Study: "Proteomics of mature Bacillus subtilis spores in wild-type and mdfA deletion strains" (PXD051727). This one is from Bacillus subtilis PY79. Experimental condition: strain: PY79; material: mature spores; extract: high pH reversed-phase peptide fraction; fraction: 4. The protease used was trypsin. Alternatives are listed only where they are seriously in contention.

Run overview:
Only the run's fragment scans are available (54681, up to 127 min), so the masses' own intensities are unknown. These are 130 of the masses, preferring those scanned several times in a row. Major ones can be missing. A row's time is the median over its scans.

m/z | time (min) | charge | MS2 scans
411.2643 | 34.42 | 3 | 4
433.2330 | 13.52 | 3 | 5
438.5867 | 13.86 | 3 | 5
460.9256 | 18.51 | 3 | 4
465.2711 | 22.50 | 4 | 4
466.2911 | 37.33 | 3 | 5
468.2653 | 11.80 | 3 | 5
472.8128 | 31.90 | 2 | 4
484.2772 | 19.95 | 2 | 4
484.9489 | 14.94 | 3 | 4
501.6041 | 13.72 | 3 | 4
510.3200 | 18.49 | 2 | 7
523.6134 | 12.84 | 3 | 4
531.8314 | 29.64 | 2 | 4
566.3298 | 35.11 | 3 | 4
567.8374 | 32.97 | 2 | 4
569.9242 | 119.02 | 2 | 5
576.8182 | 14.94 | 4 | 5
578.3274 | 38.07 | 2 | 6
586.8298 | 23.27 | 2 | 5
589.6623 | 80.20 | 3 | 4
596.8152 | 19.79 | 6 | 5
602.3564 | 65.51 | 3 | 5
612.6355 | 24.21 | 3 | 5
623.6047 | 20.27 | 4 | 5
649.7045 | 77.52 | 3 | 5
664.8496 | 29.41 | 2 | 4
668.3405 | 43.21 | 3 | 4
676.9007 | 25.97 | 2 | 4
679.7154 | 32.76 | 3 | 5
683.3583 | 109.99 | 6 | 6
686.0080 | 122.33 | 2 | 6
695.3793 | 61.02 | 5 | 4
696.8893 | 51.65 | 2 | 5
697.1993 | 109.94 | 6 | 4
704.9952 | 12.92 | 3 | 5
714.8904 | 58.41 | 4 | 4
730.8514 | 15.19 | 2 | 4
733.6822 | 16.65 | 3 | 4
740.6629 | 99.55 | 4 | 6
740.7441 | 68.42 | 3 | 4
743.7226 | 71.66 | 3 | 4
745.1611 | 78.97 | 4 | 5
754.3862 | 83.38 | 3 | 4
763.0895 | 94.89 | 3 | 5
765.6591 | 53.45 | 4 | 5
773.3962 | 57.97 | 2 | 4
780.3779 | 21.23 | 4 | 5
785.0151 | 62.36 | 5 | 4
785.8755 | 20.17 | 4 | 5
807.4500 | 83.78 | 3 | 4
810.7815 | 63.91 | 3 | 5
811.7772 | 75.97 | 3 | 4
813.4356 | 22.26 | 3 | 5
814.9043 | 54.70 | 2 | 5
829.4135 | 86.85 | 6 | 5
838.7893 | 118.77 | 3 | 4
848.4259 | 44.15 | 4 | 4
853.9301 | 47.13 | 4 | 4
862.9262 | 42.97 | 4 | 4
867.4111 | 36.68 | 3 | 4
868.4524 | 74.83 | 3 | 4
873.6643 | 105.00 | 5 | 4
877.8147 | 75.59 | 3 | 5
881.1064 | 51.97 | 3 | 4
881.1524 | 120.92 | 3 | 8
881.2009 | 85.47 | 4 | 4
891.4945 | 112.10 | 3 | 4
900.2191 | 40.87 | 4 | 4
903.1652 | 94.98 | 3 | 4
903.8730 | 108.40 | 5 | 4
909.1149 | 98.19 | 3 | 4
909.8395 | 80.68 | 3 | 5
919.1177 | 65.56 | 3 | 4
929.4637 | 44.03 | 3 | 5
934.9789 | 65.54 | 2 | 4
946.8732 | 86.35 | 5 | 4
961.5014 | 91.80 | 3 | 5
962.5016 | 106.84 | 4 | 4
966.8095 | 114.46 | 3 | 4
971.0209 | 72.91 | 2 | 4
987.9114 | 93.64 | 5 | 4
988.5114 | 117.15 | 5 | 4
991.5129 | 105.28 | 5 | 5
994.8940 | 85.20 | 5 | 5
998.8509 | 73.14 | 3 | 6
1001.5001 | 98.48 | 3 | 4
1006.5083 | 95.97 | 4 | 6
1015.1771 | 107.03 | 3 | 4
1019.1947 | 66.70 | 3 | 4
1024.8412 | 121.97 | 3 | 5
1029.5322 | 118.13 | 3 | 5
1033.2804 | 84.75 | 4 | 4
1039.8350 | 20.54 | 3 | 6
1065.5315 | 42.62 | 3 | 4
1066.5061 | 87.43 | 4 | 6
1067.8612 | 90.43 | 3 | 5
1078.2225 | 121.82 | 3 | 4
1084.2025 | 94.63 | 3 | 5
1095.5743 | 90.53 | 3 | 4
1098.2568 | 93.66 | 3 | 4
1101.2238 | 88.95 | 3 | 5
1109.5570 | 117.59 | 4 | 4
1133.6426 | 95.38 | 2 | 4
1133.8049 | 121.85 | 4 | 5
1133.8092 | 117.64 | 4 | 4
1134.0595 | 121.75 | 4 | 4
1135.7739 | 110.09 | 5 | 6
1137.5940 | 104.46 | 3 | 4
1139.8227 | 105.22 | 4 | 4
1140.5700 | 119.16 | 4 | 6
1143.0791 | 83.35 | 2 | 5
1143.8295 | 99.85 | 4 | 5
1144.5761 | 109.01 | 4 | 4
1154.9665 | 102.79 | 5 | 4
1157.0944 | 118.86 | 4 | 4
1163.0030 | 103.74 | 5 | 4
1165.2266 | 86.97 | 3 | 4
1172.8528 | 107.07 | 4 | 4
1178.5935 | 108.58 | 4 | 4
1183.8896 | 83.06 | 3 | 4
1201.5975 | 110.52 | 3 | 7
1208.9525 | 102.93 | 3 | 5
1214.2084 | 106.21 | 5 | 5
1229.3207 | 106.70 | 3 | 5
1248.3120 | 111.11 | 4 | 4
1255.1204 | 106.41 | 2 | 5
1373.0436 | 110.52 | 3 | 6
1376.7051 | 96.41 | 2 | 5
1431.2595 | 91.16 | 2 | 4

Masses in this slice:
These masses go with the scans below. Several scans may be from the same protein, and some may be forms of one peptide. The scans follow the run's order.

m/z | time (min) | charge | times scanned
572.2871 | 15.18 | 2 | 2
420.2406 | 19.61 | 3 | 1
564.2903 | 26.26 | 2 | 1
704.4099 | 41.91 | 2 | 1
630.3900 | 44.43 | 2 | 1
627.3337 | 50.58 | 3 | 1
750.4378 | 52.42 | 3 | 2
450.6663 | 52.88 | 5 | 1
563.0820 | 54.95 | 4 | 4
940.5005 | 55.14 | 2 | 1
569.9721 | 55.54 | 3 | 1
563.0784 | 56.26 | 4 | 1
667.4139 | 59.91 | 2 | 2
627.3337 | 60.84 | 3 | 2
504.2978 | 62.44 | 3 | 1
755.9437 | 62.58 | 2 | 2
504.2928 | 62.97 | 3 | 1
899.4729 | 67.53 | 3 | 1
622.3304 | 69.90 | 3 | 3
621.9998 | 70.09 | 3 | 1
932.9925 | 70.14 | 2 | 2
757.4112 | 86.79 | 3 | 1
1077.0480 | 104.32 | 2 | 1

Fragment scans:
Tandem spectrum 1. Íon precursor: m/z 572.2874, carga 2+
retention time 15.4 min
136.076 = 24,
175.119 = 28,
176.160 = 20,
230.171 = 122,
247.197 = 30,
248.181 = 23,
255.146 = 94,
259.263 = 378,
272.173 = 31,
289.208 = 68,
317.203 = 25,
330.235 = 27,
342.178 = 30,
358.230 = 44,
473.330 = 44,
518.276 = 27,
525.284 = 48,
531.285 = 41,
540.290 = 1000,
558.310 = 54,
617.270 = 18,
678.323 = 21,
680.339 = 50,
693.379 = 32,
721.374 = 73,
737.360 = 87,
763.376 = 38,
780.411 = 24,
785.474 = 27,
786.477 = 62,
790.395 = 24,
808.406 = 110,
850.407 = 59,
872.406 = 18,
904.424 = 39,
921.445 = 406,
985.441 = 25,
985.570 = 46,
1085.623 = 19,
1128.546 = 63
Top hit: [+229.1629]-SM[+15.9949]ASYSPR, probability 0.75; else anything else, probability 0.25
Peak labels:
136.076 = 24 imm Y,
175.119 = 28 y1,
176.160 = 20 ?,
230.171 = 122 intact tag,
247.197 = 30 ?,
248.181 = 23 ?,
255.146 = 94 y2-NH3,
259.263 = 378 ?,
272.173 = 31 y2,
289.208 = 68 a1,
317.203 = 25 b1,
330.235 = 27 ?,
342.178 = 30 y3-NH3,
358.230 = 44 ?,
473.330 = 44 ?,
518.276 = 27 ?,
525.284 = 48 ?,
531.285 = 41 ?,
540.290 = 1000 parent-CH4SO(2+),
558.310 = 54 b4-CH4SO,
617.270 = 18 ?,
678.323 = 21 ?,
680.339 = 50 y6,
693.379 = 32 ?,
721.374 = 73 b5-CH4SO,
737.360 = 87 ?,
763.376 = 38 y7-CH4SO,
780.411 = 24 ?,
785.474 = 27 ?,
786.477 = 62 ?,
790.395 = 24 ?,
808.406 = 110 b6-CH4SO,
850.407 = 59 ?,
872.406 = 18 b6,
904.424 = 39 ?,
921.445 = 406 ?,
985.441 = 25 ?,
985.570 = 46 ?,
1085.623 = 19 ?,
1128.546 = 63 ?

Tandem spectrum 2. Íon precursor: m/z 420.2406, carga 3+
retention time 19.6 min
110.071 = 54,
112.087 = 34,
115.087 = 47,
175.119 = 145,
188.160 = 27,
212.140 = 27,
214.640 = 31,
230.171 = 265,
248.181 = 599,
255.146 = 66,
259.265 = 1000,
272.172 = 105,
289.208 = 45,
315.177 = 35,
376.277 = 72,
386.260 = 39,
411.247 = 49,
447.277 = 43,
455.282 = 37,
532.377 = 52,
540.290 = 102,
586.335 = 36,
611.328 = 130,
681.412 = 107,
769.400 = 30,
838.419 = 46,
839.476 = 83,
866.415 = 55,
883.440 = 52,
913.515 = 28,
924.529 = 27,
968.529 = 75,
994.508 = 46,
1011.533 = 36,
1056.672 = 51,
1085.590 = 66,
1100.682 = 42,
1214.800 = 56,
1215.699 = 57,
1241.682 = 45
Top hit: [+229.1629]-SGRTAADPVR, probability 0.30; else [+229.1629]-SGRTAADVPR, probability 0.10; else anything else, probability 0.60
These differ by one swap of neighbours.
Peak labels for the first candidate:
110.071 = 54 ?,
112.087 = 34 imm R-NH3,
115.087 = 47 ?,
175.119 = 145 y1,
188.160 = 27 ?,
212.140 = 27 ?,
214.640 = 31 ?,
230.171 = 265 intact tag,
248.181 = 599 ?,
255.146 = 66 ?,
259.265 = 1000 ?,
272.172 = 105 ?,
289.208 = 45 a1,
315.177 = 35 ?,
376.277 = 72 ?,
386.260 = 39 ?,
411.247 = 49 ?,
447.277 = 43 ?,
455.282 = 37 ?,
532.377 = 52 ?,
540.290 = 102 ?,
586.335 = 36 ?,
611.328 = 130 ?,
681.412 = 107 ?,
769.400 = 30 ?,
838.419 = 46 ?,
839.476 = 83 ?,
866.415 = 55 ?,
883.440 = 52 ?,
913.515 = 28 ?,
924.529 = 27 ?,
968.529 = 75 ?,
994.508 = 46 ?,
1011.533 = 36 ?,
1056.672 = 51 ?,
1085.590 = 66 ?,
1100.682 = 42 ?,
1214.800 = 56 ?,
1215.699 = 57 ?,
1241.682 = 45 ?

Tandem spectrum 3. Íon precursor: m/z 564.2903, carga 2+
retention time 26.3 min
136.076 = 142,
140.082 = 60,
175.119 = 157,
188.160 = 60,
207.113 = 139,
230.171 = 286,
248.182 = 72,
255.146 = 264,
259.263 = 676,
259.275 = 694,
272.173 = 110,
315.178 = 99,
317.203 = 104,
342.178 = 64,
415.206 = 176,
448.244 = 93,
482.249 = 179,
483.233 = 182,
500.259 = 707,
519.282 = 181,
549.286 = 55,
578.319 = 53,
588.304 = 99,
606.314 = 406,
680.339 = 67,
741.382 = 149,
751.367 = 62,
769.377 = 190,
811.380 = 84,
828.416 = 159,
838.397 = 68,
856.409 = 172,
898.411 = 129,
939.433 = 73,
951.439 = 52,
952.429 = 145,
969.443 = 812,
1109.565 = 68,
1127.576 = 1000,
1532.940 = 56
Top hit: [+229.1629]-SMASYSPR, probability 0.99
Peak labels:
136.076 = 142 imm Y,
140.082 = 60 ?,
175.119 = 157 y1,
188.160 = 60 ?,
207.113 = 139 ?,
230.171 = 286 intact tag,
248.182 = 72 ?,
255.146 = 264 y2-NH3,
259.263 = 676 ?,
259.275 = 694 ?,
272.173 = 110 y2,
315.178 = 99 ?,
317.203 = 104 b1,
342.178 = 64 y3-NH3,
415.206 = 176 ?,
448.244 = 93 b2,
482.249 = 179 ?,
483.233 = 182 ?,
500.259 = 707 ?,
519.282 = 181 b3,
549.286 = 55 ?,
578.319 = 53 a4,
588.304 = 99 b4-H2O,
606.314 = 406 b4,
680.339 = 67 y6,
741.382 = 149 a5,
751.367 = 62 b5-H2O,
769.377 = 190 b5,
811.380 = 84 y7,
828.416 = 159 a6,
838.397 = 68 b6-H2O,
856.409 = 172 b6,
898.411 = 129 ?,
939.433 = 73 ?,
951.439 = 52 ?,
952.429 = 145 ?,
969.443 = 812 ?,
1109.565 = 68 ?,
1127.576 = 1000 parent,
1532.940 = 56 ?

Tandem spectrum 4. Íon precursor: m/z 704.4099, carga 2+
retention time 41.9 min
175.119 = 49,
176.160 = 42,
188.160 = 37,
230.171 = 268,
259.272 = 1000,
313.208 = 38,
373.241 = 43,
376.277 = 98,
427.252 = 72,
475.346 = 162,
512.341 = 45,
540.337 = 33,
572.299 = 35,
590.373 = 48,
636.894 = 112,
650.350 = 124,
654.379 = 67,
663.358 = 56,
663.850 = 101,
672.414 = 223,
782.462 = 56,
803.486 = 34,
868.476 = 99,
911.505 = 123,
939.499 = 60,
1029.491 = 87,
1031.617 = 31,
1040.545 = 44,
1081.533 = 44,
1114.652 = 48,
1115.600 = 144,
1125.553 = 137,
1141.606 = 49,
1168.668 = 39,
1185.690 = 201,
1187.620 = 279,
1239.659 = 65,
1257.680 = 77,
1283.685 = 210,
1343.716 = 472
Top hit: [+229.1629]-M[+15.9949]NINVDVK[+229.1629] selected as M+1, probability 0.70; else anything else, probability 0.30
Peak labels:
175.119 = 49 ?,
176.160 = 42 ?,
188.160 = 37 ?,
230.171 = 268 intact tag,
259.272 = 1000 ?,
313.208 = 38 ?,
373.241 = 43 ?,
376.277 = 98 y1,
427.252 = 72 b2-CH4SO,
475.346 = 162 y2,
512.341 = 45 ?,
540.337 = 33 b3-CH4SO,
572.299 = 35 ?,
590.373 = 48 y3,
636.894 = 112 ?,
650.350 = 124 ?,
654.379 = 67 b4-CH4SO,
663.358 = 56 ?,
663.850 = 101 ?,
672.414 = 223 y4-NH3,
782.462 = 56 ?,
803.486 = 34 y5,
868.476 = 99 b6-CH4SO,
911.505 = 123 ?,
939.499 = 60 ?,
1029.491 = 87 ?,
1031.617 = 31 ?,
1040.545 = 44 ?,
1081.533 = 44 ?,
1114.652 = 48 ?,
1115.600 = 144 ?,
1125.553 = 137 ?,
1141.606 = 49 ?,
1168.668 = 39 ?,
1185.690 = 201 ?,
1187.620 = 279 ?,
1239.659 = 65 ?,
1257.680 = 77 ?,
1283.685 = 210 ?,
1343.716 = 472 ?

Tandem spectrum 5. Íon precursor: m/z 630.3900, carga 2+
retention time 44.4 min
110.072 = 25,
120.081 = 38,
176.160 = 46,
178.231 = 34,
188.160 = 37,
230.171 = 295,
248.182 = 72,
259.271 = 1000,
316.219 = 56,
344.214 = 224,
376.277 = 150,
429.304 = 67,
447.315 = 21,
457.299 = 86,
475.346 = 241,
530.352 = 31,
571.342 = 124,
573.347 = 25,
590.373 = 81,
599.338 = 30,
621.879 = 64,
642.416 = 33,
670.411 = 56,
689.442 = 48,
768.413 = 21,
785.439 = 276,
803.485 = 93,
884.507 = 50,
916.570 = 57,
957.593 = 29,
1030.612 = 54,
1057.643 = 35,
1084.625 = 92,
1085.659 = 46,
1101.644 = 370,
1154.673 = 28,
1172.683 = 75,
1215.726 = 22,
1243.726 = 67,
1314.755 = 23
Top hit: [+229.1629]-NINVDVK[+229.1629], probability 0.99
Peak labels:
110.072 = 25 ?,
120.081 = 38 ?,
176.160 = 46 ?,
178.231 = 34 ?,
188.160 = 37 ?,
230.171 = 295 intact tag,
248.182 = 72 ?,
259.271 = 1000 ?,
316.219 = 56 a1,
344.214 = 224 b1,
376.277 = 150 y1,
429.304 = 67 a2,
447.315 = 21 ?,
457.299 = 86 b2,
475.346 = 241 y2,
530.352 = 31 ?,
571.342 = 124 b3,
573.347 = 25 y3-NH3,
590.373 = 81 y3,
599.338 = 30 ?,
621.879 = 64 parent-NH3(2+),
642.416 = 33 a4,
670.411 = 56 b4,
689.442 = 48 y4,
768.413 = 21 b5-NH3,
785.439 = 276 b5,
803.485 = 93 y5,
884.507 = 50 b6,
916.570 = 57 y6,
957.593 = 29 ?,
1030.612 = 54 ?,
1057.643 = 35 ?,
1084.625 = 92 ?,
1085.659 = 46 ?,
1101.644 = 370 ?,
1154.673 = 28 ?,
1172.683 = 75 ?,
1215.726 = 22 ?,
1243.726 = 67 ?,
1314.755 = 23 ?

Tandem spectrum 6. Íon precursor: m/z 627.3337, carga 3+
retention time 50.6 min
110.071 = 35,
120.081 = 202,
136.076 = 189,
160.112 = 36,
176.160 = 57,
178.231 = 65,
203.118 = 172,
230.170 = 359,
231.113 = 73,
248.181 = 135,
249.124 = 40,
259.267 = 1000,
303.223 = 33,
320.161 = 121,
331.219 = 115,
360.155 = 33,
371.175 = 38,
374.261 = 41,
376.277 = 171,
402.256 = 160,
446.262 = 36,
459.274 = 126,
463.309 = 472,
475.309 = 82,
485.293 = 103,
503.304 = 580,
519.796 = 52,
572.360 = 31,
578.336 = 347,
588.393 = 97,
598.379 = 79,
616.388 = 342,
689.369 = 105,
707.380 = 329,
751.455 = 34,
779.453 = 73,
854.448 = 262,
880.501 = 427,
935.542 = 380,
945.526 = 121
Top hit: [+229.1629]-TATIYM[+15.9949]TFENSK[+229.1629], probability 0.98
Peak labels:
110.071 = 35 ?,
120.081 = 202 imm F,
136.076 = 189 imm Y,
160.112 = 36 ?,
176.160 = 57 ?,
178.231 = 65 ?,
203.118 = 172 ?,
230.170 = 359 intact tag,
231.113 = 73 ?,
248.181 = 135 ?,
249.124 = 40 ?,
259.267 = 1000 ?,
303.223 = 33 a1,
320.161 = 121 ?,
331.219 = 115 b1,
360.155 = 33 ?,
371.175 = 38 ?,
374.261 = 41 a2,
376.277 = 171 y1,
402.256 = 160 b2,
446.262 = 36 ?,
459.274 = 126 ?,
463.309 = 472 y2,
475.309 = 82 a3,
485.293 = 103 b3-H2O,
503.304 = 580 b3,
519.796 = 52 ?,
572.360 = 31 ?,
578.336 = 347 ?,
588.393 = 97 a4,
598.379 = 79 b4-H2O,
616.388 = 342 b4,
689.369 = 105 y4-NH3,
707.380 = 329 ?,
751.455 = 34 a5,
779.453 = 73 b5,
854.448 = 262 ?,
880.501 = 427 ?,
935.542 = 380 ?,
945.526 = 121 ?

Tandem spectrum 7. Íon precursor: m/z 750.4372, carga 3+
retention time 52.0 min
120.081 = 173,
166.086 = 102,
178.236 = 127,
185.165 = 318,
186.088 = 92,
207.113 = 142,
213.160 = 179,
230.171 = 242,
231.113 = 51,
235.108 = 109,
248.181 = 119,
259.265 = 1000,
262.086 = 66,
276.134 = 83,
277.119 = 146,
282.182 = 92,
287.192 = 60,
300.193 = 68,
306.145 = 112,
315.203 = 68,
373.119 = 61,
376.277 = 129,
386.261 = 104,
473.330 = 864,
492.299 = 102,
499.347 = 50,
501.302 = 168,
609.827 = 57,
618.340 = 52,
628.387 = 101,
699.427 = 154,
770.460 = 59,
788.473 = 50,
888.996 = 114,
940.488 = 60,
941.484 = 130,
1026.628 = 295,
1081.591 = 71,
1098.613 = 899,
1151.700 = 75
Top hit: [+229.1629]-GVIEAAGRDHIIISDPK[+229.1629], probability 0.99
Peak labels:
120.081 = 173 ?,
166.086 = 102 ?,
178.236 = 127 ?,
185.165 = 318 int. VI-CO,
186.088 = 92 ?,
207.113 = 142 ?,
213.160 = 179 int. VI,
230.171 = 242 intact tag,
231.113 = 51 ?,
235.108 = 109 ?,
248.181 = 119 ?,
259.265 = 1000 ?,
262.086 = 66 ?,
276.134 = 83 ?,
277.119 = 146 ?,
282.182 = 92 ?,
287.192 = 60 b1,
300.193 = 68 ?,
306.145 = 112 ?,
315.203 = 68 ?,
373.119 = 61 ?,
376.277 = 129 y1,
386.261 = 104 b2,
473.330 = 864 y2,
492.299 = 102 b8(2+),
499.347 = 50 b3,
501.302 = 168 ?,
609.827 = 57 b10-NH3(2+),
618.340 = 52 b10(2+),
628.387 = 101 b4,
699.427 = 154 b5,
770.460 = 59 b6,
788.473 = 50 y5,
888.996 = 114 b15(2+),
940.488 = 60 ?,
941.484 = 130 ?,
1026.628 = 295 ?,
1081.591 = 71 b9-NH3,
1098.613 = 899 b9,
1151.700 = 75 y8

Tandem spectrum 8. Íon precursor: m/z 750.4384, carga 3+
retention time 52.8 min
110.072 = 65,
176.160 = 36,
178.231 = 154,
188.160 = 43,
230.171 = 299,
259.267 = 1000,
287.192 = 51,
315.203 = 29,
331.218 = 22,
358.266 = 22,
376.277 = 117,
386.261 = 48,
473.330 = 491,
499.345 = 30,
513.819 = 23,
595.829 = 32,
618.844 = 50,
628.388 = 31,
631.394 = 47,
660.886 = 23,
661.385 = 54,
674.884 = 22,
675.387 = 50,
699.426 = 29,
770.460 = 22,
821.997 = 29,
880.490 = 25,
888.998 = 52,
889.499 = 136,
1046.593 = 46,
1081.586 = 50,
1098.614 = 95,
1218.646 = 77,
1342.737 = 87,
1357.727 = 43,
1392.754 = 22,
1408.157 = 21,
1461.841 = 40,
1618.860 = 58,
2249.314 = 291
Same precursor as scan 7. The peaks in common include that scan's b3, b4, b5, b6, b9, b15(2+), y1 and y2.
Top hit: [+229.1629]-GVIEAAGRDHIIISDPK[+229.1629], probability 0.99
Peak labels:
110.072 = 65 imm H,
176.160 = 36 ?,
178.231 = 154 ?,
188.160 = 43 ?,
230.171 = 299 intact tag,
259.267 = 1000 ?,
287.192 = 51 b1,
315.203 = 29 ?,
331.218 = 22 ?,
358.266 = 22 a2,
376.277 = 117 y1,
386.261 = 48 b2,
473.330 = 491 y2,
499.345 = 30 b3,
513.819 = 23 ?,
595.829 = 32 ?,
618.844 = 50 ?,
628.388 = 31 b4,
631.394 = 47 ?,
660.886 = 23 ?,
661.385 = 54 ?,
674.884 = 22 b11(2+),
675.387 = 50 y4,
699.426 = 29 b5,
770.460 = 22 b6,
821.997 = 29 ?,
880.490 = 25 b15-NH3(2+),
888.998 = 52 b15(2+),
889.499 = 136 ?,
1046.593 = 46 ?,
1081.586 = 50 b9-NH3,
1098.614 = 95 b9,
1218.646 = 77 b10-NH3,
1342.737 = 87 ?,
1357.727 = 43 ?,
1392.754 = 22 ?,
1408.157 = 21 ?,
1461.841 = 40 b12,
1618.860 = 58 ?,
2249.314 = 291 parent

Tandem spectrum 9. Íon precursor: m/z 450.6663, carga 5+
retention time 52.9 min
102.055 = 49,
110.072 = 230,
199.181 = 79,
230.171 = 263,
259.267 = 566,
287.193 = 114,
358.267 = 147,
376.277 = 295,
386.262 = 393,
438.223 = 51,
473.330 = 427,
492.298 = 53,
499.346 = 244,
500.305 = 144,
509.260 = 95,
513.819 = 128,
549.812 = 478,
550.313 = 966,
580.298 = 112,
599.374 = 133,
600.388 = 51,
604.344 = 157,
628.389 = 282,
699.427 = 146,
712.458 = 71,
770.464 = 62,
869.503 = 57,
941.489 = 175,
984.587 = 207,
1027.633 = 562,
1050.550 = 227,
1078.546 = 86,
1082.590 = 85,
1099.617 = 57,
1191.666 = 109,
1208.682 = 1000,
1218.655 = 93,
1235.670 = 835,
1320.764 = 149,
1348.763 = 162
Same neutral mass as scan 8, in a different charge state and at about the same time. Shared peaks include that scan's b1, b2, b3, b4, b5, b6, y1 and y2.
Top hit: [+229.1629]-GVIEAAGRDHIIISDPK[+229.1629], probability 0.99
Peak labels:
102.055 = 49 imm E,
110.072 = 230 imm H,
199.181 = 79 ?,
230.171 = 263 intact tag,
259.267 = 566 ?,
287.193 = 114 b1,
358.267 = 147 a2,
376.277 = 295 y1,
386.262 = 393 b2,
438.223 = 51 ?,
473.330 = 427 y2,
492.298 = 53 b8(2+),
499.346 = 244 b3,
500.305 = 144 ?,
509.260 = 95 ?,
513.819 = 128 ?,
549.812 = 478 b9(2+),
550.313 = 966 ?,
580.298 = 112 ?,
599.374 = 133 ?,
600.388 = 51 ?,
604.344 = 157 ?,
628.389 = 282 b4,
699.427 = 146 b5,
712.458 = 71 ?,
770.464 = 62 b6,
869.503 = 57 ?,
941.489 = 175 ?,
984.587 = 207 ?,
1027.633 = 562 ?,
1050.550 = 227 ?,
1078.546 = 86 ?,
1082.590 = 85 ?,
1099.617 = 57 ?,
1191.666 = 109 ?,
1208.682 = 1000 ?,
1218.655 = 93 b10-NH3,
1235.670 = 835 b10,
1320.764 = 149 a11,
1348.763 = 162 b11

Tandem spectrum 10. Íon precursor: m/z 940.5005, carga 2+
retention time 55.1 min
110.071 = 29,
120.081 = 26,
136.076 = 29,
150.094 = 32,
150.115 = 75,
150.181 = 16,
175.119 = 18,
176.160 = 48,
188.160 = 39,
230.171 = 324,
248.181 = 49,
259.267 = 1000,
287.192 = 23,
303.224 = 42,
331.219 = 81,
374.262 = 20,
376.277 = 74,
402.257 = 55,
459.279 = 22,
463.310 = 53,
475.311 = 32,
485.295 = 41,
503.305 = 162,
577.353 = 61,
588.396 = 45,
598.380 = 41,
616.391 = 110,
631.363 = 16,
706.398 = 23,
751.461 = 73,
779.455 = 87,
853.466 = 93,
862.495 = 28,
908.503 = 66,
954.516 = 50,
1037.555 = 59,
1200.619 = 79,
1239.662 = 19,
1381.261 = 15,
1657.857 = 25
Same neutral mass as scan 6, at another charge, but 5 min later. Shared peaks include scan 6's b1, b2, b3, b4, b5, y1 and y2.
Top hit: [+229.1629]-TATIYM[+15.9949]TFENSK[+229.1629], probability 0.99
Peak labels:
110.071 = 29 ?,
120.081 = 26 imm F,
136.076 = 29 imm Y,
150.094 = 32 ?,
150.115 = 75 ?,
150.181 = 16 ?,
175.119 = 18 ?,
176.160 = 48 ?,
188.160 = 39 ?,
230.171 = 324 intact tag,
248.181 = 49 ?,
259.267 = 1000 ?,
287.192 = 23 ?,
303.224 = 42 a1,
331.219 = 81 b1,
374.262 = 20 a2,
376.277 = 74 y1,
402.257 = 55 b2,
459.279 = 22 ?,
463.310 = 53 y2,
475.311 = 32 a3,
485.295 = 41 b3-H2O,
503.305 = 162 b3,
577.353 = 61 y3,
588.396 = 45 a4,
598.380 = 41 b4-H2O,
616.391 = 110 b4,
631.363 = 16 ?,
706.398 = 23 y4,
751.461 = 73 a5,
779.455 = 87 b5,
853.466 = 93 y5,
862.495 = 28 b6-CH4SO,
908.503 = 66 parent-CH4SO(2+),
954.516 = 50 y6,
1037.555 = 59 y7-CH4SO,
1200.619 = 79 y8-CH4SO,
1239.662 = 19 ?,
1381.261 = 15 ?,
1657.857 = 25 ?

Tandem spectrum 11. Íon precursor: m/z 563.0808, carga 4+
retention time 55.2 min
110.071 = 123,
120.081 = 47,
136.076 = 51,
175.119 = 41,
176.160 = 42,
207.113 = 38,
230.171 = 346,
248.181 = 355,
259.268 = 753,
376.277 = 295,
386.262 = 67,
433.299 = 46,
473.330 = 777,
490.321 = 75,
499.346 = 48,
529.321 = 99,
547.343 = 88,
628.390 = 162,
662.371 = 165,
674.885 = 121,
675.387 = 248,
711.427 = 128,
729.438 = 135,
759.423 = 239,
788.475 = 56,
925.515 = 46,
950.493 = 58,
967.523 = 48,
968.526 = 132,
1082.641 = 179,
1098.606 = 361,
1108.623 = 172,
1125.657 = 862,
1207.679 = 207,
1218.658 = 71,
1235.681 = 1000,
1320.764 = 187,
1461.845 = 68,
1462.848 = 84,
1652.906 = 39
The same neutral mass as scan 8, at another charge, but 2 min later. The peaks in common include scan 8's b3, b4, b9, b11(2+), b12, y1, y2 and y4.
Top hit: [+229.1629]-GVIEAAGRDHIIISDPK[+229.1629], probability 0.99
Peak labels:
110.071 = 123 imm H,
120.081 = 47 ?,
136.076 = 51 ?,
175.119 = 41 ?,
176.160 = 42 ?,
207.113 = 38 ?,
230.171 = 346 intact tag,
248.181 = 355 ?,
259.268 = 753 ?,
376.277 = 295 y1,
386.262 = 67 b2,
433.299 = 46 ?,
473.330 = 777 y2,
490.321 = 75 ?,
499.346 = 48 b3,
529.321 = 99 ?,
547.343 = 88 ?,
628.390 = 162 b4,
662.371 = 165 ?,
674.885 = 121 b11(2+),
675.387 = 248 y4,
711.427 = 128 ?,
729.438 = 135 ?,
759.423 = 239 ?,
788.475 = 56 y5,
925.515 = 46 ?,
950.493 = 58 ?,
967.523 = 48 ?,
968.526 = 132 ?,
1082.641 = 179 ?,
1098.606 = 361 b9,
1108.623 = 172 ?,
1125.657 = 862 ?,
1207.679 = 207 a10,
1218.658 = 71 b10-NH3,
1235.681 = 1000 b10,
1320.764 = 187 ?,
1461.845 = 68 b12,
1462.848 = 84 b12 iso1,
1652.906 = 39 ?

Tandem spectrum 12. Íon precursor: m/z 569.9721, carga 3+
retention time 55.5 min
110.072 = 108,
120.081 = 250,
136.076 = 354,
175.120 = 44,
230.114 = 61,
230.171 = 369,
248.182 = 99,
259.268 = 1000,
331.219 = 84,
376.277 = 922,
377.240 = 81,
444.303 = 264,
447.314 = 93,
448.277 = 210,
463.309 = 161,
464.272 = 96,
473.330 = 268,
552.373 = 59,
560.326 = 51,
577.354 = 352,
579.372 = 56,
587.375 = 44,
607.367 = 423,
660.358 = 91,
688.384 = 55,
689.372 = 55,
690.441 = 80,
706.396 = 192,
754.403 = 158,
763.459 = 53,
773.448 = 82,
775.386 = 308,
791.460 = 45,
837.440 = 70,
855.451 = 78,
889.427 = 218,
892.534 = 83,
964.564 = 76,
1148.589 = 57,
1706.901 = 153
Against scan 6, this peptide measures about 172.08 Da lighter. The peaks in common include scan 6's b1, y1 and y2. Shifted by that mass: scan 6's b4 to 444.303 (b2 here), b5 to 607.367 (b3 here).
Top hit: [+229.1629]-TIYM[+15.9949]TFENSK[+229.1629], probability 0.99
Peak labels:
110.072 = 108 ?,
120.081 = 250 imm F,
136.076 = 354 imm Y,
175.120 = 44 ?,
230.114 = 61 ?,
230.171 = 369 intact tag,
248.182 = 99 ?,
259.268 = 1000 ?,
331.219 = 84 b1,
376.277 = 922 y1,
377.240 = 81 ?,
444.303 = 264 b2,
447.314 = 93 ?,
448.277 = 210 ?,
463.309 = 161 y2,
464.272 = 96 ?,
473.330 = 268 ?,
552.373 = 59 ?,
560.326 = 51 y3-NH3,
577.354 = 352 y3,
579.372 = 56 a3,
587.375 = 44 ?,
607.367 = 423 b3,
660.358 = 91 ?,
688.384 = 55 y4-H2O,
689.372 = 55 y4-NH3,
690.441 = 80 ?,
706.396 = 192 y4,
754.403 = 158 b4,
763.459 = 53 ?,
773.448 = 82 ?,
775.386 = 308 ?,
791.460 = 45 ?,
837.440 = 70 b5-H2O,
855.451 = 78 b5,
889.427 = 218 ?,
892.534 = 83 ?,
964.564 = 76 ?,
1148.589 = 57 ?,
1706.901 = 153 ?

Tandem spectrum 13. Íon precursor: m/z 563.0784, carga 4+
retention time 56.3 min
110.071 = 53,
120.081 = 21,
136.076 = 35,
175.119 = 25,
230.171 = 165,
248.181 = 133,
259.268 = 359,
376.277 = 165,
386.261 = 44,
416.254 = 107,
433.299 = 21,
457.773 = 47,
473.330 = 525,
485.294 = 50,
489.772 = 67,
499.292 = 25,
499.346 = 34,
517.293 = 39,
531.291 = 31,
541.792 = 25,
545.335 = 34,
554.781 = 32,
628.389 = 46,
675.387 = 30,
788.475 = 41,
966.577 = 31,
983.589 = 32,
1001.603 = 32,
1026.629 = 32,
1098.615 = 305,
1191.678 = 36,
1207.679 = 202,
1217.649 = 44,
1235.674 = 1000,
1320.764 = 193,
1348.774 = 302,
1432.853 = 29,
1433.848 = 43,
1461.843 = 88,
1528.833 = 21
Same neutral mass as scan 7, at another charge, but 4 min later. Shared peaks include scan 7's b2, b3, b4, b9, y1, y2 and y5.
Top hit: [+229.1629]-GVIEAAGRDHIIISDPK[+229.1629], probability 0.99
Peak labels:
110.071 = 53 imm H,
120.081 = 21 ?,
136.076 = 35 ?,
175.119 = 25 ?,
230.171 = 165 intact tag,
248.181 = 133 ?,
259.268 = 359 ?,
376.277 = 165 y1,
386.261 = 44 b2,
416.254 = 107 ?,
433.299 = 21 ?,
457.773 = 47 ?,
473.330 = 525 y2,
485.294 = 50 ?,
489.772 = 67 ?,
499.292 = 25 ?,
499.346 = 34 b3,
517.293 = 39 ?,
531.291 = 31 ?,
541.792 = 25 ?,
545.335 = 34 ?,
554.781 = 32 ?,
628.389 = 46 b4,
675.387 = 30 y4,
788.475 = 41 y5,
966.577 = 31 ?,
983.589 = 32 b8,
1001.603 = 32 ?,
1026.629 = 32 ?,
1098.615 = 305 b9,
1191.678 = 36 ?,
1207.679 = 202 a10,
1217.649 = 44 ?,
1235.674 = 1000 b10,
1320.764 = 193 ?,
1348.774 = 302 ?,
1432.853 = 29 ?,
1433.848 = 43 a12,
1461.843 = 88 b12,
1528.833 = 21 ?

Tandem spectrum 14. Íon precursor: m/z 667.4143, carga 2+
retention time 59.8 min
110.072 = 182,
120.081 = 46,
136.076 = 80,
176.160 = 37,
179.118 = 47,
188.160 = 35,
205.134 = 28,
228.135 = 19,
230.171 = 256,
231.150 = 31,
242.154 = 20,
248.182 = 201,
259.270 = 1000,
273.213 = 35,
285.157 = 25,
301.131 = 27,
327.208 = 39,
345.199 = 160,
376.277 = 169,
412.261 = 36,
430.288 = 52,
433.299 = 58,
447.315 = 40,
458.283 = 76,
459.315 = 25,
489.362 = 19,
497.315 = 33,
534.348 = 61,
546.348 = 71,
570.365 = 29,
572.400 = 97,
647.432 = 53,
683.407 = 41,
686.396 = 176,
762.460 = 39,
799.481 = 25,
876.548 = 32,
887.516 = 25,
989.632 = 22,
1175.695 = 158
Top hit: [+229.1629]-DIIDISAK[+229.1629] selected as M+1, probability 0.99
Peak labels:
110.072 = 182 ?,
120.081 = 46 ?,
136.076 = 80 ?,
176.160 = 37 ?,
179.118 = 47 ?,
188.160 = 35 ?,
205.134 = 28 ?,
228.135 = 19 ?,
230.171 = 256 intact tag,
231.150 = 31 ?,
242.154 = 20 ?,
248.182 = 201 ?,
259.270 = 1000 ?,
273.213 = 35 ?,
285.157 = 25 ?,
301.131 = 27 ?,
327.208 = 39 ?,
345.199 = 160 b1,
376.277 = 169 y1,
412.261 = 36 ?,
430.288 = 52 a2,
433.299 = 58 ?,
447.315 = 40 y2,
458.283 = 76 b2,
459.315 = 25 ?,
489.362 = 19 ?,
497.315 = 33 ?,
534.348 = 61 y3,
546.348 = 71 ?,
570.365 = 29 ?,
572.400 = 97 ?,
647.432 = 53 y4,
683.407 = 41 ?,
686.396 = 176 b4,
762.460 = 39 y5,
799.481 = 25 b5,
876.548 = 32 ?,
887.516 = 25 ?,
989.632 = 22 ?,
1175.695 = 158 ?

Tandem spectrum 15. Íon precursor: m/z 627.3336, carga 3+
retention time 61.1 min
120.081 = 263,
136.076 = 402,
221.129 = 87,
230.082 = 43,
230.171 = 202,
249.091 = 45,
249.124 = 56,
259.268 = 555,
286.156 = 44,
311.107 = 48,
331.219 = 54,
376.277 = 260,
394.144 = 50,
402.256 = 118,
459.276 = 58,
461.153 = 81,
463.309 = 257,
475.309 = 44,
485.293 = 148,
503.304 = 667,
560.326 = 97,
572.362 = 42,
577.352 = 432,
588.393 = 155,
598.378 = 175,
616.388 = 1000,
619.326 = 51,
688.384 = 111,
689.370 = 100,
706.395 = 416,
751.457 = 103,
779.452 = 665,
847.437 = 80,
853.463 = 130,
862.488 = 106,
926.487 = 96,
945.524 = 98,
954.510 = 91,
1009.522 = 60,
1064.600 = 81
The same precursor as scan 6, but 11 min later. The peaks in common include scan 6's b1, b2, b3, b4, b5, y1 and y2.
Top hit: [+229.1629]-TATIYM[+15.9949]TFENSK[+229.1629], probability 0.99
Peak labels:
120.081 = 263 imm F,
136.076 = 402 imm Y,
221.129 = 87 int. TF-CO,
230.082 = 43 ?,
230.171 = 202 intact tag,
249.091 = 45 int. M[+15.9949]T,
249.124 = 56 int. TF,
259.268 = 555 ?,
286.156 = 44 ?,
311.107 = 48 int. YM[+15.9949],
331.219 = 54 b1,
376.277 = 260 y1,
394.144 = 50 ?,
402.256 = 118 b2,
459.276 = 58 ?,
461.153 = 81 ?,
463.309 = 257 y2,
475.309 = 44 a3,
485.293 = 148 b3-H2O,
503.304 = 667 b3,
560.326 = 97 y3-NH3,
572.362 = 42 ?,
577.352 = 432 y3,
588.393 = 155 a4,
598.378 = 175 b4-H2O,
616.388 = 1000 b4,
619.326 = 51 ?,
688.384 = 111 y4-H2O,
689.370 = 100 y4-NH3,
706.395 = 416 y4,
751.457 = 103 a5,
779.452 = 665 b5,
847.437 = 80 ?,
853.463 = 130 y5,
862.488 = 106 b6-CH4SO,
926.487 = 96 b6,
945.524 = 98 ?,
954.510 = 91 y6,
1009.522 = 60 b7-H2O,
1064.600 = 81 ?

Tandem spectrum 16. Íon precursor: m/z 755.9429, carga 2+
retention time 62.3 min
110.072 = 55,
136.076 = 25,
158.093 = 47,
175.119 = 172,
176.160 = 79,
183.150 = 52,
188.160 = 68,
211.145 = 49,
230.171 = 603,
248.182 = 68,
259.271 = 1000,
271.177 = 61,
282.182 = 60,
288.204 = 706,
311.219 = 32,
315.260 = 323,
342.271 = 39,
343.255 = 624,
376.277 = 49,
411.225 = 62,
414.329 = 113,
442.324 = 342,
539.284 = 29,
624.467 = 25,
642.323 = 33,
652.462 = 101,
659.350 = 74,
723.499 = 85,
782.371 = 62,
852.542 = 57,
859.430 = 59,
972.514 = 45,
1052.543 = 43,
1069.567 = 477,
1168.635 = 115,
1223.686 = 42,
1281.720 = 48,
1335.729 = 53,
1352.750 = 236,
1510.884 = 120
Top hit: [+229.1629]-LVPLAEQGADLR, probability 0.99
Peak labels:
110.072 = 55 ?,
136.076 = 25 ?,
158.093 = 47 y1-NH3,
175.119 = 172 y1,
176.160 = 79 ?,
183.150 = 52 int. PL-CO,
188.160 = 68 ?,
211.145 = 49 int. PL,
230.171 = 603 intact tag,
248.182 = 68 ?,
259.271 = 1000 ?,
271.177 = 61 y2-NH3,
282.182 = 60 int. PLA,
288.204 = 706 y2,
311.219 = 32 ?,
315.260 = 323 a1,
342.271 = 39 ?,
343.255 = 624 b1,
376.277 = 49 ?,
411.225 = 62 int. PLAE,
414.329 = 113 a2,
442.324 = 342 b2,
539.284 = 29 int. PLAEQ,
624.467 = 25 a4,
642.323 = 33 y6-NH3,
652.462 = 101 b4,
659.350 = 74 y6,
723.499 = 85 b5,
782.371 = 62 ?,
852.542 = 57 b6,
859.430 = 59 y8,
972.514 = 45 y9,
1052.543 = 43 y10-NH3,
1069.567 = 477 y10,
1168.635 = 115 y11,
1223.686 = 42 b10,
1281.720 = 48 ?,
1335.729 = 53 ?,
1352.750 = 236 ?,
1510.884 = 120 parent

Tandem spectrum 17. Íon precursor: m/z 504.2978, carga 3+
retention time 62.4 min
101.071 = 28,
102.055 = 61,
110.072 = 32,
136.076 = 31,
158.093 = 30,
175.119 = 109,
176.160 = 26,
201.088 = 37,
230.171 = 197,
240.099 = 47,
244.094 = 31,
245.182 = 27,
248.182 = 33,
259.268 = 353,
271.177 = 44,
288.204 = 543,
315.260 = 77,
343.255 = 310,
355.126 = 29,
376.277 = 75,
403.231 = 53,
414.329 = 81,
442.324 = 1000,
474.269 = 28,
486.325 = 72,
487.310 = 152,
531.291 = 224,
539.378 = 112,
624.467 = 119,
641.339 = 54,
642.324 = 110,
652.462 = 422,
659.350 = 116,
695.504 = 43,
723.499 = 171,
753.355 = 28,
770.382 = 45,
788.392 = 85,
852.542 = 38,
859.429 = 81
Same neutral mass as scan 16, at another charge and at about the same time. Recurring here: that scan's b2, b4, b5, b6, y1, y2, y6 and y8.
Top hit: [+229.1629]-LVPLAEQGADLR, probability 0.99
Peak labels:
101.071 = 28 imm Q,
102.055 = 61 imm E,
110.072 = 32 ?,
136.076 = 31 ?,
158.093 = 30 y1-NH3,
175.119 = 109 y1,
176.160 = 26 ?,
201.088 = 37 int. AE,
230.171 = 197 intact tag,
240.099 = 47 ?,
244.094 = 31 int. GAD,
245.182 = 27 ?,
248.182 = 33 ?,
259.268 = 353 ?,
271.177 = 44 y2-NH3,
288.204 = 543 y2,
315.260 = 77 a1,
343.255 = 310 b1,
355.126 = 29 ?,
376.277 = 75 ?,
403.231 = 53 y3,
414.329 = 81 a2,
442.324 = 1000 b2,
474.269 = 28 y4,
486.325 = 72 ?,
487.310 = 152 ?,
531.291 = 224 y5,
539.378 = 112 b3,
624.467 = 119 a4,
641.339 = 54 y6-H2O,
642.324 = 110 y6-NH3,
652.462 = 422 b4,
659.350 = 116 y6,
695.504 = 43 a5,
723.499 = 171 b5,
753.355 = 28 ?,
770.382 = 45 y7-H2O,
788.392 = 85 y7,
852.542 = 38 b6,
859.429 = 81 y8

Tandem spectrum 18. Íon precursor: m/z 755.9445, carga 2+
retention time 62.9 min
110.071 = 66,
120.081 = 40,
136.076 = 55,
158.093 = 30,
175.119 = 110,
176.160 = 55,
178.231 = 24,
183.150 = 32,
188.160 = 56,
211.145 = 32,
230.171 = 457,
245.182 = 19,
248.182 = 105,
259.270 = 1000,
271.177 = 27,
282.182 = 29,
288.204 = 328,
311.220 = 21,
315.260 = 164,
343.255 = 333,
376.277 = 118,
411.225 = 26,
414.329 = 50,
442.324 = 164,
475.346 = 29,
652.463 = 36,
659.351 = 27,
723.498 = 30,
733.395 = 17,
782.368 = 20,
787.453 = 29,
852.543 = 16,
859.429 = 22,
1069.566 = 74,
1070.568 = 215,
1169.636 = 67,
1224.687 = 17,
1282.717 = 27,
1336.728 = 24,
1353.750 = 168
Same neutral mass as scan 17, at another charge and at about the same time. The peaks in common include scan 17's b2, b4, b5, b6, y1, y2, y6 and y8.
Top hit: [+229.1629]-LVPLAEQGADLR, probability 0.99
Peak labels:
110.071 = 66 ?,
120.081 = 40 ?,
136.076 = 55 ?,
158.093 = 30 y1-NH3,
175.119 = 110 y1,
176.160 = 55 ?,
178.231 = 24 ?,
183.150 = 32 ?,
188.160 = 56 ?,
211.145 = 32 ?,
230.171 = 457 intact tag,
245.182 = 19 ?,
248.182 = 105 ?,
259.270 = 1000 ?,
271.177 = 27 y2-NH3,
282.182 = 29 int. PLA,
288.204 = 328 y2,
311.220 = 21 ?,
315.260 = 164 a1,
343.255 = 333 b1,
376.277 = 118 ?,
411.225 = 26 int. PLAE,
414.329 = 50 a2,
442.324 = 164 b2,
475.346 = 29 ?,
652.463 = 36 b4,
659.351 = 27 y6,
723.498 = 30 b5,
733.395 = 17 ?,
782.368 = 20 ?,
787.453 = 29 ?,
852.543 = 16 b6,
859.429 = 22 y8,
1069.566 = 74 y10,
1070.568 = 215 ?,
1169.636 = 67 ?,
1224.687 = 17 ?,
1282.717 = 27 ?,
1336.728 = 24 ?,
1353.750 = 168 ?

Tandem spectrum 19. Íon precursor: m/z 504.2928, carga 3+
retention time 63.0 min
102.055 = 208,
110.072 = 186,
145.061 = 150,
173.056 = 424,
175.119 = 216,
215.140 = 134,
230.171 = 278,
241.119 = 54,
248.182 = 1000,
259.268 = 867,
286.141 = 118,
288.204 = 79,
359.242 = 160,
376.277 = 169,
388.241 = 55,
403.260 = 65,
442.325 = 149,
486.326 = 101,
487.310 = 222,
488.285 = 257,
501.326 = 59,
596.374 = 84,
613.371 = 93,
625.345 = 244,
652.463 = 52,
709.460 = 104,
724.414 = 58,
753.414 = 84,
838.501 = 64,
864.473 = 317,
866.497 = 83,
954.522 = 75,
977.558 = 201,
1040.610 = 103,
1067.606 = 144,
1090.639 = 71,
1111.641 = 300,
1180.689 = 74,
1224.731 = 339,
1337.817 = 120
Top hit: [+229.1629]-LVPLAEQGADLR, probability 0.35; else anything else, probability 0.65
Peak labels:
102.055 = 208 imm E,
110.072 = 186 ?,
145.061 = 150 ?,
173.056 = 424 ?,
175.119 = 216 y1,
215.140 = 134 ?,
230.171 = 278 intact tag,
241.119 = 54 ?,
248.182 = 1000 ?,
259.268 = 867 ?,
286.141 = 118 ?,
288.204 = 79 y2,
359.242 = 160 ?,
376.277 = 169 ?,
388.241 = 55 ?,
403.260 = 65 ?,
442.325 = 149 b2,
486.326 = 101 ?,
487.310 = 222 ?,
488.285 = 257 ?,
501.326 = 59 ?,
596.374 = 84 ?,
613.371 = 93 ?,
625.345 = 244 ?,
652.463 = 52 b4,
709.460 = 104 ?,
724.414 = 58 ?,
753.414 = 84 ?,
838.501 = 64 ?,
864.473 = 317 ?,
866.497 = 83 ?,
954.522 = 75 ?,
977.558 = 201 ?,
1040.610 = 103 ?,
1067.606 = 144 ?,
1090.639 = 71 b9-H2O,
1111.641 = 300 ?,
1180.689 = 74 ?,
1224.731 = 339 ?,
1337.817 = 120 ?

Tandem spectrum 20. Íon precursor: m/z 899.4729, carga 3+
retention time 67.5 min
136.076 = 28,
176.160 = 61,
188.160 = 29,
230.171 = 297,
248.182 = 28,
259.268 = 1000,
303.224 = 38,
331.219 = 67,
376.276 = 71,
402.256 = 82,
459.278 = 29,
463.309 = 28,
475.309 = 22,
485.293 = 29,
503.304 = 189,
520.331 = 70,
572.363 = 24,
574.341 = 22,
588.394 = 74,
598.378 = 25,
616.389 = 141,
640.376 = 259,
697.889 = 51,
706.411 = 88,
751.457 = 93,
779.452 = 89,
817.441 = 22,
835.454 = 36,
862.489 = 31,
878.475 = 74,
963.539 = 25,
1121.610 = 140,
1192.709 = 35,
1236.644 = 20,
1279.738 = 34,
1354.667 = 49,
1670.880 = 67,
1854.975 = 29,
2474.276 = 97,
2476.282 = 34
Against scan 10, the neutral mass is about 816.41 Da heavier. The peaks in common include that scan's b1, b2, b3, b4, b5, y1 and y2.
Top hit: [+229.1629]-TATIYM[+15.9949]TFENSK[+229.1629]EWGSK[+229.1629], probability 0.90
Peak labels:
136.076 = 28 imm Y,
176.160 = 61 ?,
188.160 = 29 ?,
230.171 = 297 intact tag,
248.182 = 28 ?,
259.268 = 1000 ?,
303.224 = 38 a1,
331.219 = 67 b1,
376.276 = 71 y1,
402.256 = 82 b2,
459.278 = 29 ?,
463.309 = 28 y2,
475.309 = 22 a3,
485.293 = 29 b3-H2O,
503.304 = 189 b3,
520.331 = 70 y3,
572.363 = 24 ?,
574.341 = 22 int. SK[+229.1629]E,
588.394 = 74 a4,
598.378 = 25 b4-H2O,
616.389 = 141 b4,
640.376 = 259 y7(2+),
697.889 = 51 ?,
706.411 = 88 y4,
751.457 = 93 a5,
779.452 = 89 b5,
817.441 = 22 y5-H2O,
835.454 = 36 y5,
862.489 = 31 b6-CH4SO,
878.475 = 74 ?,
963.539 = 25 b7-CH4SO,
1121.610 = 140 ?,
1192.709 = 35 y6,
1236.644 = 20 ?,
1279.738 = 34 y7,
1354.667 = 49 ?,
1670.880 = 67 ?,
1854.975 = 29 ?,
2474.276 = 97 ?,
2476.282 = 34 ?

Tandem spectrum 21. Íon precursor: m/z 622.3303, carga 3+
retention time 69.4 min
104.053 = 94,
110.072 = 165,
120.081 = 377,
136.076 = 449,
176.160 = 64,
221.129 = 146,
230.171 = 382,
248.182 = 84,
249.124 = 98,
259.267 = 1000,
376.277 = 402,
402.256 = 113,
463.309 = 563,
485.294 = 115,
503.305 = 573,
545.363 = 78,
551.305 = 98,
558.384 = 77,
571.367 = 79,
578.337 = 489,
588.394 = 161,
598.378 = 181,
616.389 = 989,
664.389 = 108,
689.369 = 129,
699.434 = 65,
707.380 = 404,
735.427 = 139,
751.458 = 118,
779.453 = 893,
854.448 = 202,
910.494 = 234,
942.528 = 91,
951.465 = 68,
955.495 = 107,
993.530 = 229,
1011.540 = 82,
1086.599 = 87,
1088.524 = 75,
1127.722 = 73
Against scan 15, this peptide measures about 15.01 Da lighter. Shared peaks include that scan's b2, b3, b4, b5, y1 and y2.
Top hit: [+229.1629]-TATIYMTFEN[+0.9840]SK[+229.1629], probability 0.99
Peak labels:
104.053 = 94 imm M,
110.072 = 165 ?,
120.081 = 377 imm F,
136.076 = 449 imm Y,
176.160 = 64 ?,
221.129 = 146 int. TF-CO,
230.171 = 382 intact tag,
248.182 = 84 ?,
249.124 = 98 int. TF,
259.267 = 1000 ?,
376.277 = 402 y1,
402.256 = 113 b2,
463.309 = 563 y2,
485.294 = 115 b3-H2O,
503.305 = 573 b3,
545.363 = 78 ?,
551.305 = 98 ?,
558.384 = 77 ?,
571.367 = 79 ?,
578.337 = 489 y3,
588.394 = 161 a4,
598.378 = 181 b4-H2O,
616.389 = 989 b4,
664.389 = 108 ?,
689.369 = 129 y4-H2O,
699.434 = 65 ?,
707.380 = 404 y4,
735.427 = 139 ?,
751.458 = 118 a5,
779.453 = 893 b5,
854.448 = 202 y5,
910.494 = 234 b6,
942.528 = 91 ?,
951.465 = 68 ?,
955.495 = 107 y6,
993.530 = 229 b7-H2O,
1011.540 = 82 b7,
1086.599 = 87 ?,
1088.524 = 75 ?,
1127.722 = 73 ?

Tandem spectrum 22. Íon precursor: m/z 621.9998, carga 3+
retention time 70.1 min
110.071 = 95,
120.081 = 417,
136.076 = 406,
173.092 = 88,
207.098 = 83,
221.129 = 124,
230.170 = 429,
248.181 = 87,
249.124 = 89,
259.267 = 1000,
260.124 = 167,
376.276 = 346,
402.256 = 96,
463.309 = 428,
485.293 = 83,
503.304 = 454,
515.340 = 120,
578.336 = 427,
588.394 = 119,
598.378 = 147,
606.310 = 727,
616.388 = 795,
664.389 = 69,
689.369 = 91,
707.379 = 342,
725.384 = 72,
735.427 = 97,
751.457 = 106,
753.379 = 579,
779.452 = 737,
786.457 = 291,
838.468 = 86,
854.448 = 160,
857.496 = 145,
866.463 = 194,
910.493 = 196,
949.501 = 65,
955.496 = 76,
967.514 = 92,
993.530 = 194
Relative to scan 21, this peptide measures about 0.99 Da lighter. Shared peaks include that scan's b2, b3, b4, b5, b6, y1 and y2.
Top hit: [+229.1629]-TATIYMTFENSK[+229.1629], probability 0.99
Peak labels:
110.071 = 95 ?,
120.081 = 417 imm F,
136.076 = 406 imm Y,
173.092 = 88 int. AT,
207.098 = 83 ?,
221.129 = 124 int. TF-CO,
230.170 = 429 intact tag,
248.181 = 87 ?,
249.124 = 89 int. TF,
259.267 = 1000 ?,
260.124 = 167 ?,
376.276 = 346 y1,
402.256 = 96 b2,
463.309 = 428 y2,
485.293 = 83 b3-H2O,
503.304 = 454 b3,
515.340 = 120 ?,
578.336 = 427 ?,
588.394 = 119 a4,
598.378 = 147 b4-H2O,
606.310 = 727 ?,
616.388 = 795 b4,
664.389 = 69 ?,
689.369 = 91 y4-NH3,
707.379 = 342 ?,
725.384 = 72 ?,
735.427 = 97 ?,
751.457 = 106 a5,
753.379 = 579 ?,
779.452 = 737 b5,
786.457 = 291 ?,
838.468 = 86 ?,
854.448 = 160 ?,
857.496 = 145 ?,
866.463 = 194 ?,
910.493 = 196 b6,
949.501 = 65 ?,
955.496 = 76 ?,
967.514 = 92 ?,
993.530 = 194 b7-H2O

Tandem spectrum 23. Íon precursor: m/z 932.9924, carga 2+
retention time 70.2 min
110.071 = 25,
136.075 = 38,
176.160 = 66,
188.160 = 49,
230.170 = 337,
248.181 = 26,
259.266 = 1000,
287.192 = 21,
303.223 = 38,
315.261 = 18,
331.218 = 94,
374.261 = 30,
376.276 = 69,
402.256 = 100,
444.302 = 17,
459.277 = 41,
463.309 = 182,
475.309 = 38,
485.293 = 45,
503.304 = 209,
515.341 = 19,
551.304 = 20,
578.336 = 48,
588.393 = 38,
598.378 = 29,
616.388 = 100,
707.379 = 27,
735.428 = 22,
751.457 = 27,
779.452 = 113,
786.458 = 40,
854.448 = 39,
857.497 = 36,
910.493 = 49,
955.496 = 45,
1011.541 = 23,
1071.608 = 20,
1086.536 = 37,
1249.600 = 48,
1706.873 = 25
The same neutral mass as scan 21, in a different charge state. Shared peaks include that scan's b6, b7, y1, y2, y3, y4, y5 and y6.
Top hit: [+229.1629]-TATIYMTFEN[+0.9840]SK[+229.1629], probability 0.99
Peak labels:
110.071 = 25 ?,
136.075 = 38 imm Y,
176.160 = 66 ?,
188.160 = 49 ?,
230.170 = 337 intact tag,
248.181 = 26 ?,
259.266 = 1000 ?,
287.192 = 21 ?,
303.223 = 38 a1,
315.261 = 18 ?,
331.218 = 94 b1,
374.261 = 30 a2,
376.276 = 69 y1,
402.256 = 100 b2,
444.302 = 17 ?,
459.277 = 41 ?,
463.309 = 182 y2,
475.309 = 38 a3,
485.293 = 45 b3-H2O,
503.304 = 209 b3,
515.341 = 19 ?,
551.304 = 20 ?,
578.336 = 48 y3,
588.393 = 38 a4,
598.378 = 29 b4-H2O,
616.388 = 100 b4,
707.379 = 27 y4,
735.428 = 22 ?,
751.457 = 27 a5,
779.452 = 113 b5,
786.458 = 40 ?,
854.448 = 39 y5,
857.497 = 36 ?,
910.493 = 49 b6,
955.496 = 45 y6,
1011.541 = 23 b7,
1071.608 = 20 ?,
1086.536 = 37 y7,
1249.600 = 48 y8,
1706.873 = 25 ?

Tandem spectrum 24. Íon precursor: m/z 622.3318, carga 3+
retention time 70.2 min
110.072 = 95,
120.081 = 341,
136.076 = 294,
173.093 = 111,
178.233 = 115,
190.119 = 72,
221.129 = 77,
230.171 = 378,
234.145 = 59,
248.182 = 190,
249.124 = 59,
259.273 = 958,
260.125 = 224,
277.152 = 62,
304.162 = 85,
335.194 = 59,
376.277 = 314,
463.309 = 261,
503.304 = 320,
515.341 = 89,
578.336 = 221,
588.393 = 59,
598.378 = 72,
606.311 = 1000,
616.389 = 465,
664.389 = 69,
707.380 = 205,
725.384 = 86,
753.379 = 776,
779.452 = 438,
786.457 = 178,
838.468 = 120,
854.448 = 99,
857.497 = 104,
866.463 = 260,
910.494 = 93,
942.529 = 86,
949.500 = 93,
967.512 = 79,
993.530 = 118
Same neutral mass as scan 23, at another charge and at about the same time. Shared peaks include scan 23's b4, b5, b6, y1, y2, y3, y4 and y5.
Top hit: [+229.1629]-TATIYMTFEN[+0.9840]SK[+229.1629], probability 0.99
Peak labels:
110.072 = 95 ?,
120.081 = 341 imm F,
136.076 = 294 imm Y,
173.093 = 111 ?,
178.233 = 115 ?,
190.119 = 72 ?,
221.129 = 77 ?,
230.171 = 378 intact tag,
234.145 = 59 ?,
248.182 = 190 ?,
249.124 = 59 ?,
259.273 = 958 ?,
260.125 = 224 ?,
277.152 = 62 ?,
304.162 = 85 ?,
335.194 = 59 ?,
376.277 = 314 y1,
463.309 = 261 y2,
503.304 = 320 b3,
515.341 = 89 ?,
578.336 = 221 y3,
588.393 = 59 a4,
598.378 = 72 b4-H2O,
606.311 = 1000 ?,
616.389 = 465 b4,
664.389 = 69 ?,
707.380 = 205 y4,
725.384 = 86 ?,
753.379 = 776 ?,
779.452 = 438 b5,
786.457 = 178 ?,
838.468 = 120 ?,
854.448 = 99 y5,
857.497 = 104 ?,
866.463 = 260 ?,
910.494 = 93 b6,
942.529 = 86 ?,
949.500 = 93 ?,
967.512 = 79 ?,
993.530 = 118 b7-H2O

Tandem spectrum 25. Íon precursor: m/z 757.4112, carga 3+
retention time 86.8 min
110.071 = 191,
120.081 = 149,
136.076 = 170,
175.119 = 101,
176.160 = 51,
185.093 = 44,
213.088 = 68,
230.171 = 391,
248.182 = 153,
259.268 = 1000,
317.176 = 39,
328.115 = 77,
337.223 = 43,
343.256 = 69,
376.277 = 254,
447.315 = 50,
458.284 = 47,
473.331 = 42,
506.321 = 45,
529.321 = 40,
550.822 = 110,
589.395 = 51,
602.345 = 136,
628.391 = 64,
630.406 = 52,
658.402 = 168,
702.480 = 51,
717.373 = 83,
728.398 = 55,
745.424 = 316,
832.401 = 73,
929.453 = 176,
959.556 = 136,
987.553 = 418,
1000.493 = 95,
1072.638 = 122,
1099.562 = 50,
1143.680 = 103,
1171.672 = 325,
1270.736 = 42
Top hit: [+229.1629]-RFPDIELAVAPDDIQWR, probability 0.99
Peak labels:
110.071 = 191 ?,
120.081 = 149 imm F,
136.076 = 170 ?,
175.119 = 101 y1,
176.160 = 51 ?,
185.093 = 44 ?,
213.088 = 68 ?,
230.171 = 391 intact tag,
248.182 = 153 ?,
259.268 = 1000 ?,
317.176 = 39 ?,
328.115 = 77 int. PDD,
337.223 = 43 ?,
343.256 = 69 ?,
376.277 = 254 ?,
447.315 = 50 ?,
458.284 = 47 ?,
473.331 = 42 ?,
506.321 = 45 ?,
529.321 = 40 ?,
550.822 = 110 b7(2+),
589.395 = 51 ?,
602.345 = 136 y4,
628.391 = 64 ?,
630.406 = 52 ?,
658.402 = 168 ?,
702.480 = 51 ?,
717.373 = 83 y5,
728.398 = 55 b4-NH3,
745.424 = 316 b4,
832.401 = 73 y6,
929.453 = 176 y7,
959.556 = 136 a6,
987.553 = 418 b6,
1000.493 = 95 y8,
1072.638 = 122 ?,
1099.562 = 50 y9,
1143.680 = 103 a8,
1171.672 = 325 b8,
1270.736 = 42 b9

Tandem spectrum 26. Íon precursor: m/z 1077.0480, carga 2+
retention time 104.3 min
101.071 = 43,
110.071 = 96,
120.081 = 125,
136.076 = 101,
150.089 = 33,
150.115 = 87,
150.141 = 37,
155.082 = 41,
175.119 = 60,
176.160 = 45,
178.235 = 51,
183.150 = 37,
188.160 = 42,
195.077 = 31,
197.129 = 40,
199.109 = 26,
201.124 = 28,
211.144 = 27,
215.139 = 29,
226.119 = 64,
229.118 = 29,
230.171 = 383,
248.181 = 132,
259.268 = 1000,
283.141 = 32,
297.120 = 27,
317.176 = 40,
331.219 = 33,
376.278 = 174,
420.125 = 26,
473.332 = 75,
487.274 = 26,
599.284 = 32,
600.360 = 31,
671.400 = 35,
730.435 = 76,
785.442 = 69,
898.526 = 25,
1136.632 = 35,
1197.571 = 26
Top hit: no confident match

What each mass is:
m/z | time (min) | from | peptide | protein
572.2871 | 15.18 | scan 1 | [+229.1629]-SM[+15.9949]ASYSPR (uncertain) | gerQ, if the peptide is right
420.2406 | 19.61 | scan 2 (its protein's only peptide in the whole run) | [+229.1629]-SGRTAADPVR (only a guess) | Phage tail tape measure protein (A0A8I1WK43), if the peptide is right (rests on one peptide)
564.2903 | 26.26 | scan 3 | [+229.1629]-SMASYSPR | gerQ
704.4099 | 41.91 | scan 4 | [+229.1629]-M[+15.9949]NINVDVK[+229.1629] selected as M+1 (uncertain) | rsbV, if the peptide is right
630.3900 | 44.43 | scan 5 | [+229.1629]-NINVDVK[+229.1629] | rsbV
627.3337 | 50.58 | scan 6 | [+229.1629]-TATIYM[+15.9949]TFENSK[+229.1629] | gerQ
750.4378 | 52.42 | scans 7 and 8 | [+229.1629]-GVIEAAGRDHIIISDPK[+229.1629] | gerQ
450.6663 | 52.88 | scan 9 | [+229.1629]-GVIEAAGRDHIIISDPK[+229.1629] | gerQ
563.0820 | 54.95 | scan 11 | [+229.1629]-GVIEAAGRDHIIISDPK[+229.1629] | gerQ
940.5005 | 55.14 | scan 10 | [+229.1629]-TATIYM[+15.9949]TFENSK[+229.1629] | gerQ
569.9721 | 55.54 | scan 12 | [+229.1629]-TIYM[+15.9949]TFENSK[+229.1629] | gerQ
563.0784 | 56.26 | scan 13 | [+229.1629]-GVIEAAGRDHIIISDPK[+229.1629] | gerQ
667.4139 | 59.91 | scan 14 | [+229.1629]-DIIDISAK[+229.1629] selected as M+1 | rsbV
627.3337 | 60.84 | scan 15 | [+229.1629]-TATIYM[+15.9949]TFENSK[+229.1629] | gerQ
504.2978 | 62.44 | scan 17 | [+229.1629]-LVPLAEQGADLR | rsbV
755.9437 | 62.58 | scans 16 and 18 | [+229.1629]-LVPLAEQGADLR | rsbV
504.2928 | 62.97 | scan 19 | [+229.1629]-LVPLAEQGADLR (only a guess) | rsbV, if the peptide is right
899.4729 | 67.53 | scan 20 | [+229.1629]-TATIYM[+15.9949]TFENSK[+229.1629]EWGSK[+229.1629] | gerQ
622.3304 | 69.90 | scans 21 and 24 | [+229.1629]-TATIYMTFEN[+0.9840]SK[+229.1629] | gerQ
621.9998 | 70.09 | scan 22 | [+229.1629]-TATIYMTFENSK[+229.1629] | gerQ
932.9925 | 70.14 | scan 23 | [+229.1629]-TATIYMTFEN[+0.9840]SK[+229.1629] | gerQ
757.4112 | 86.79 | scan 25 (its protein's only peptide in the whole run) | [+229.1629]-RFPDIELAVAPDDIQWR | pksS (rests on one peptide)
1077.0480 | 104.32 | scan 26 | unknown | -

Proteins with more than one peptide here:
- Scans 3, 6, 7, 8, 9, 10, 11, 12, 13, 15, 20, 21, 22, 23 and 24: 5 peptides of Spore coat protein GerQ (gerQ, P39620). These scans cover residues 110-126, 130-146 and 174-181 of its 181 residues. Scan 1 may belong here too.
- Scans 5, 14, 16, 17 and 18: 3 peptides of Anti-sigma-B factor antagonist (rsbV, P17903). These scans cover residues 2-8, 34-45 and 96-103 of its 109 residues. Scans 4 and 19 may belong here too.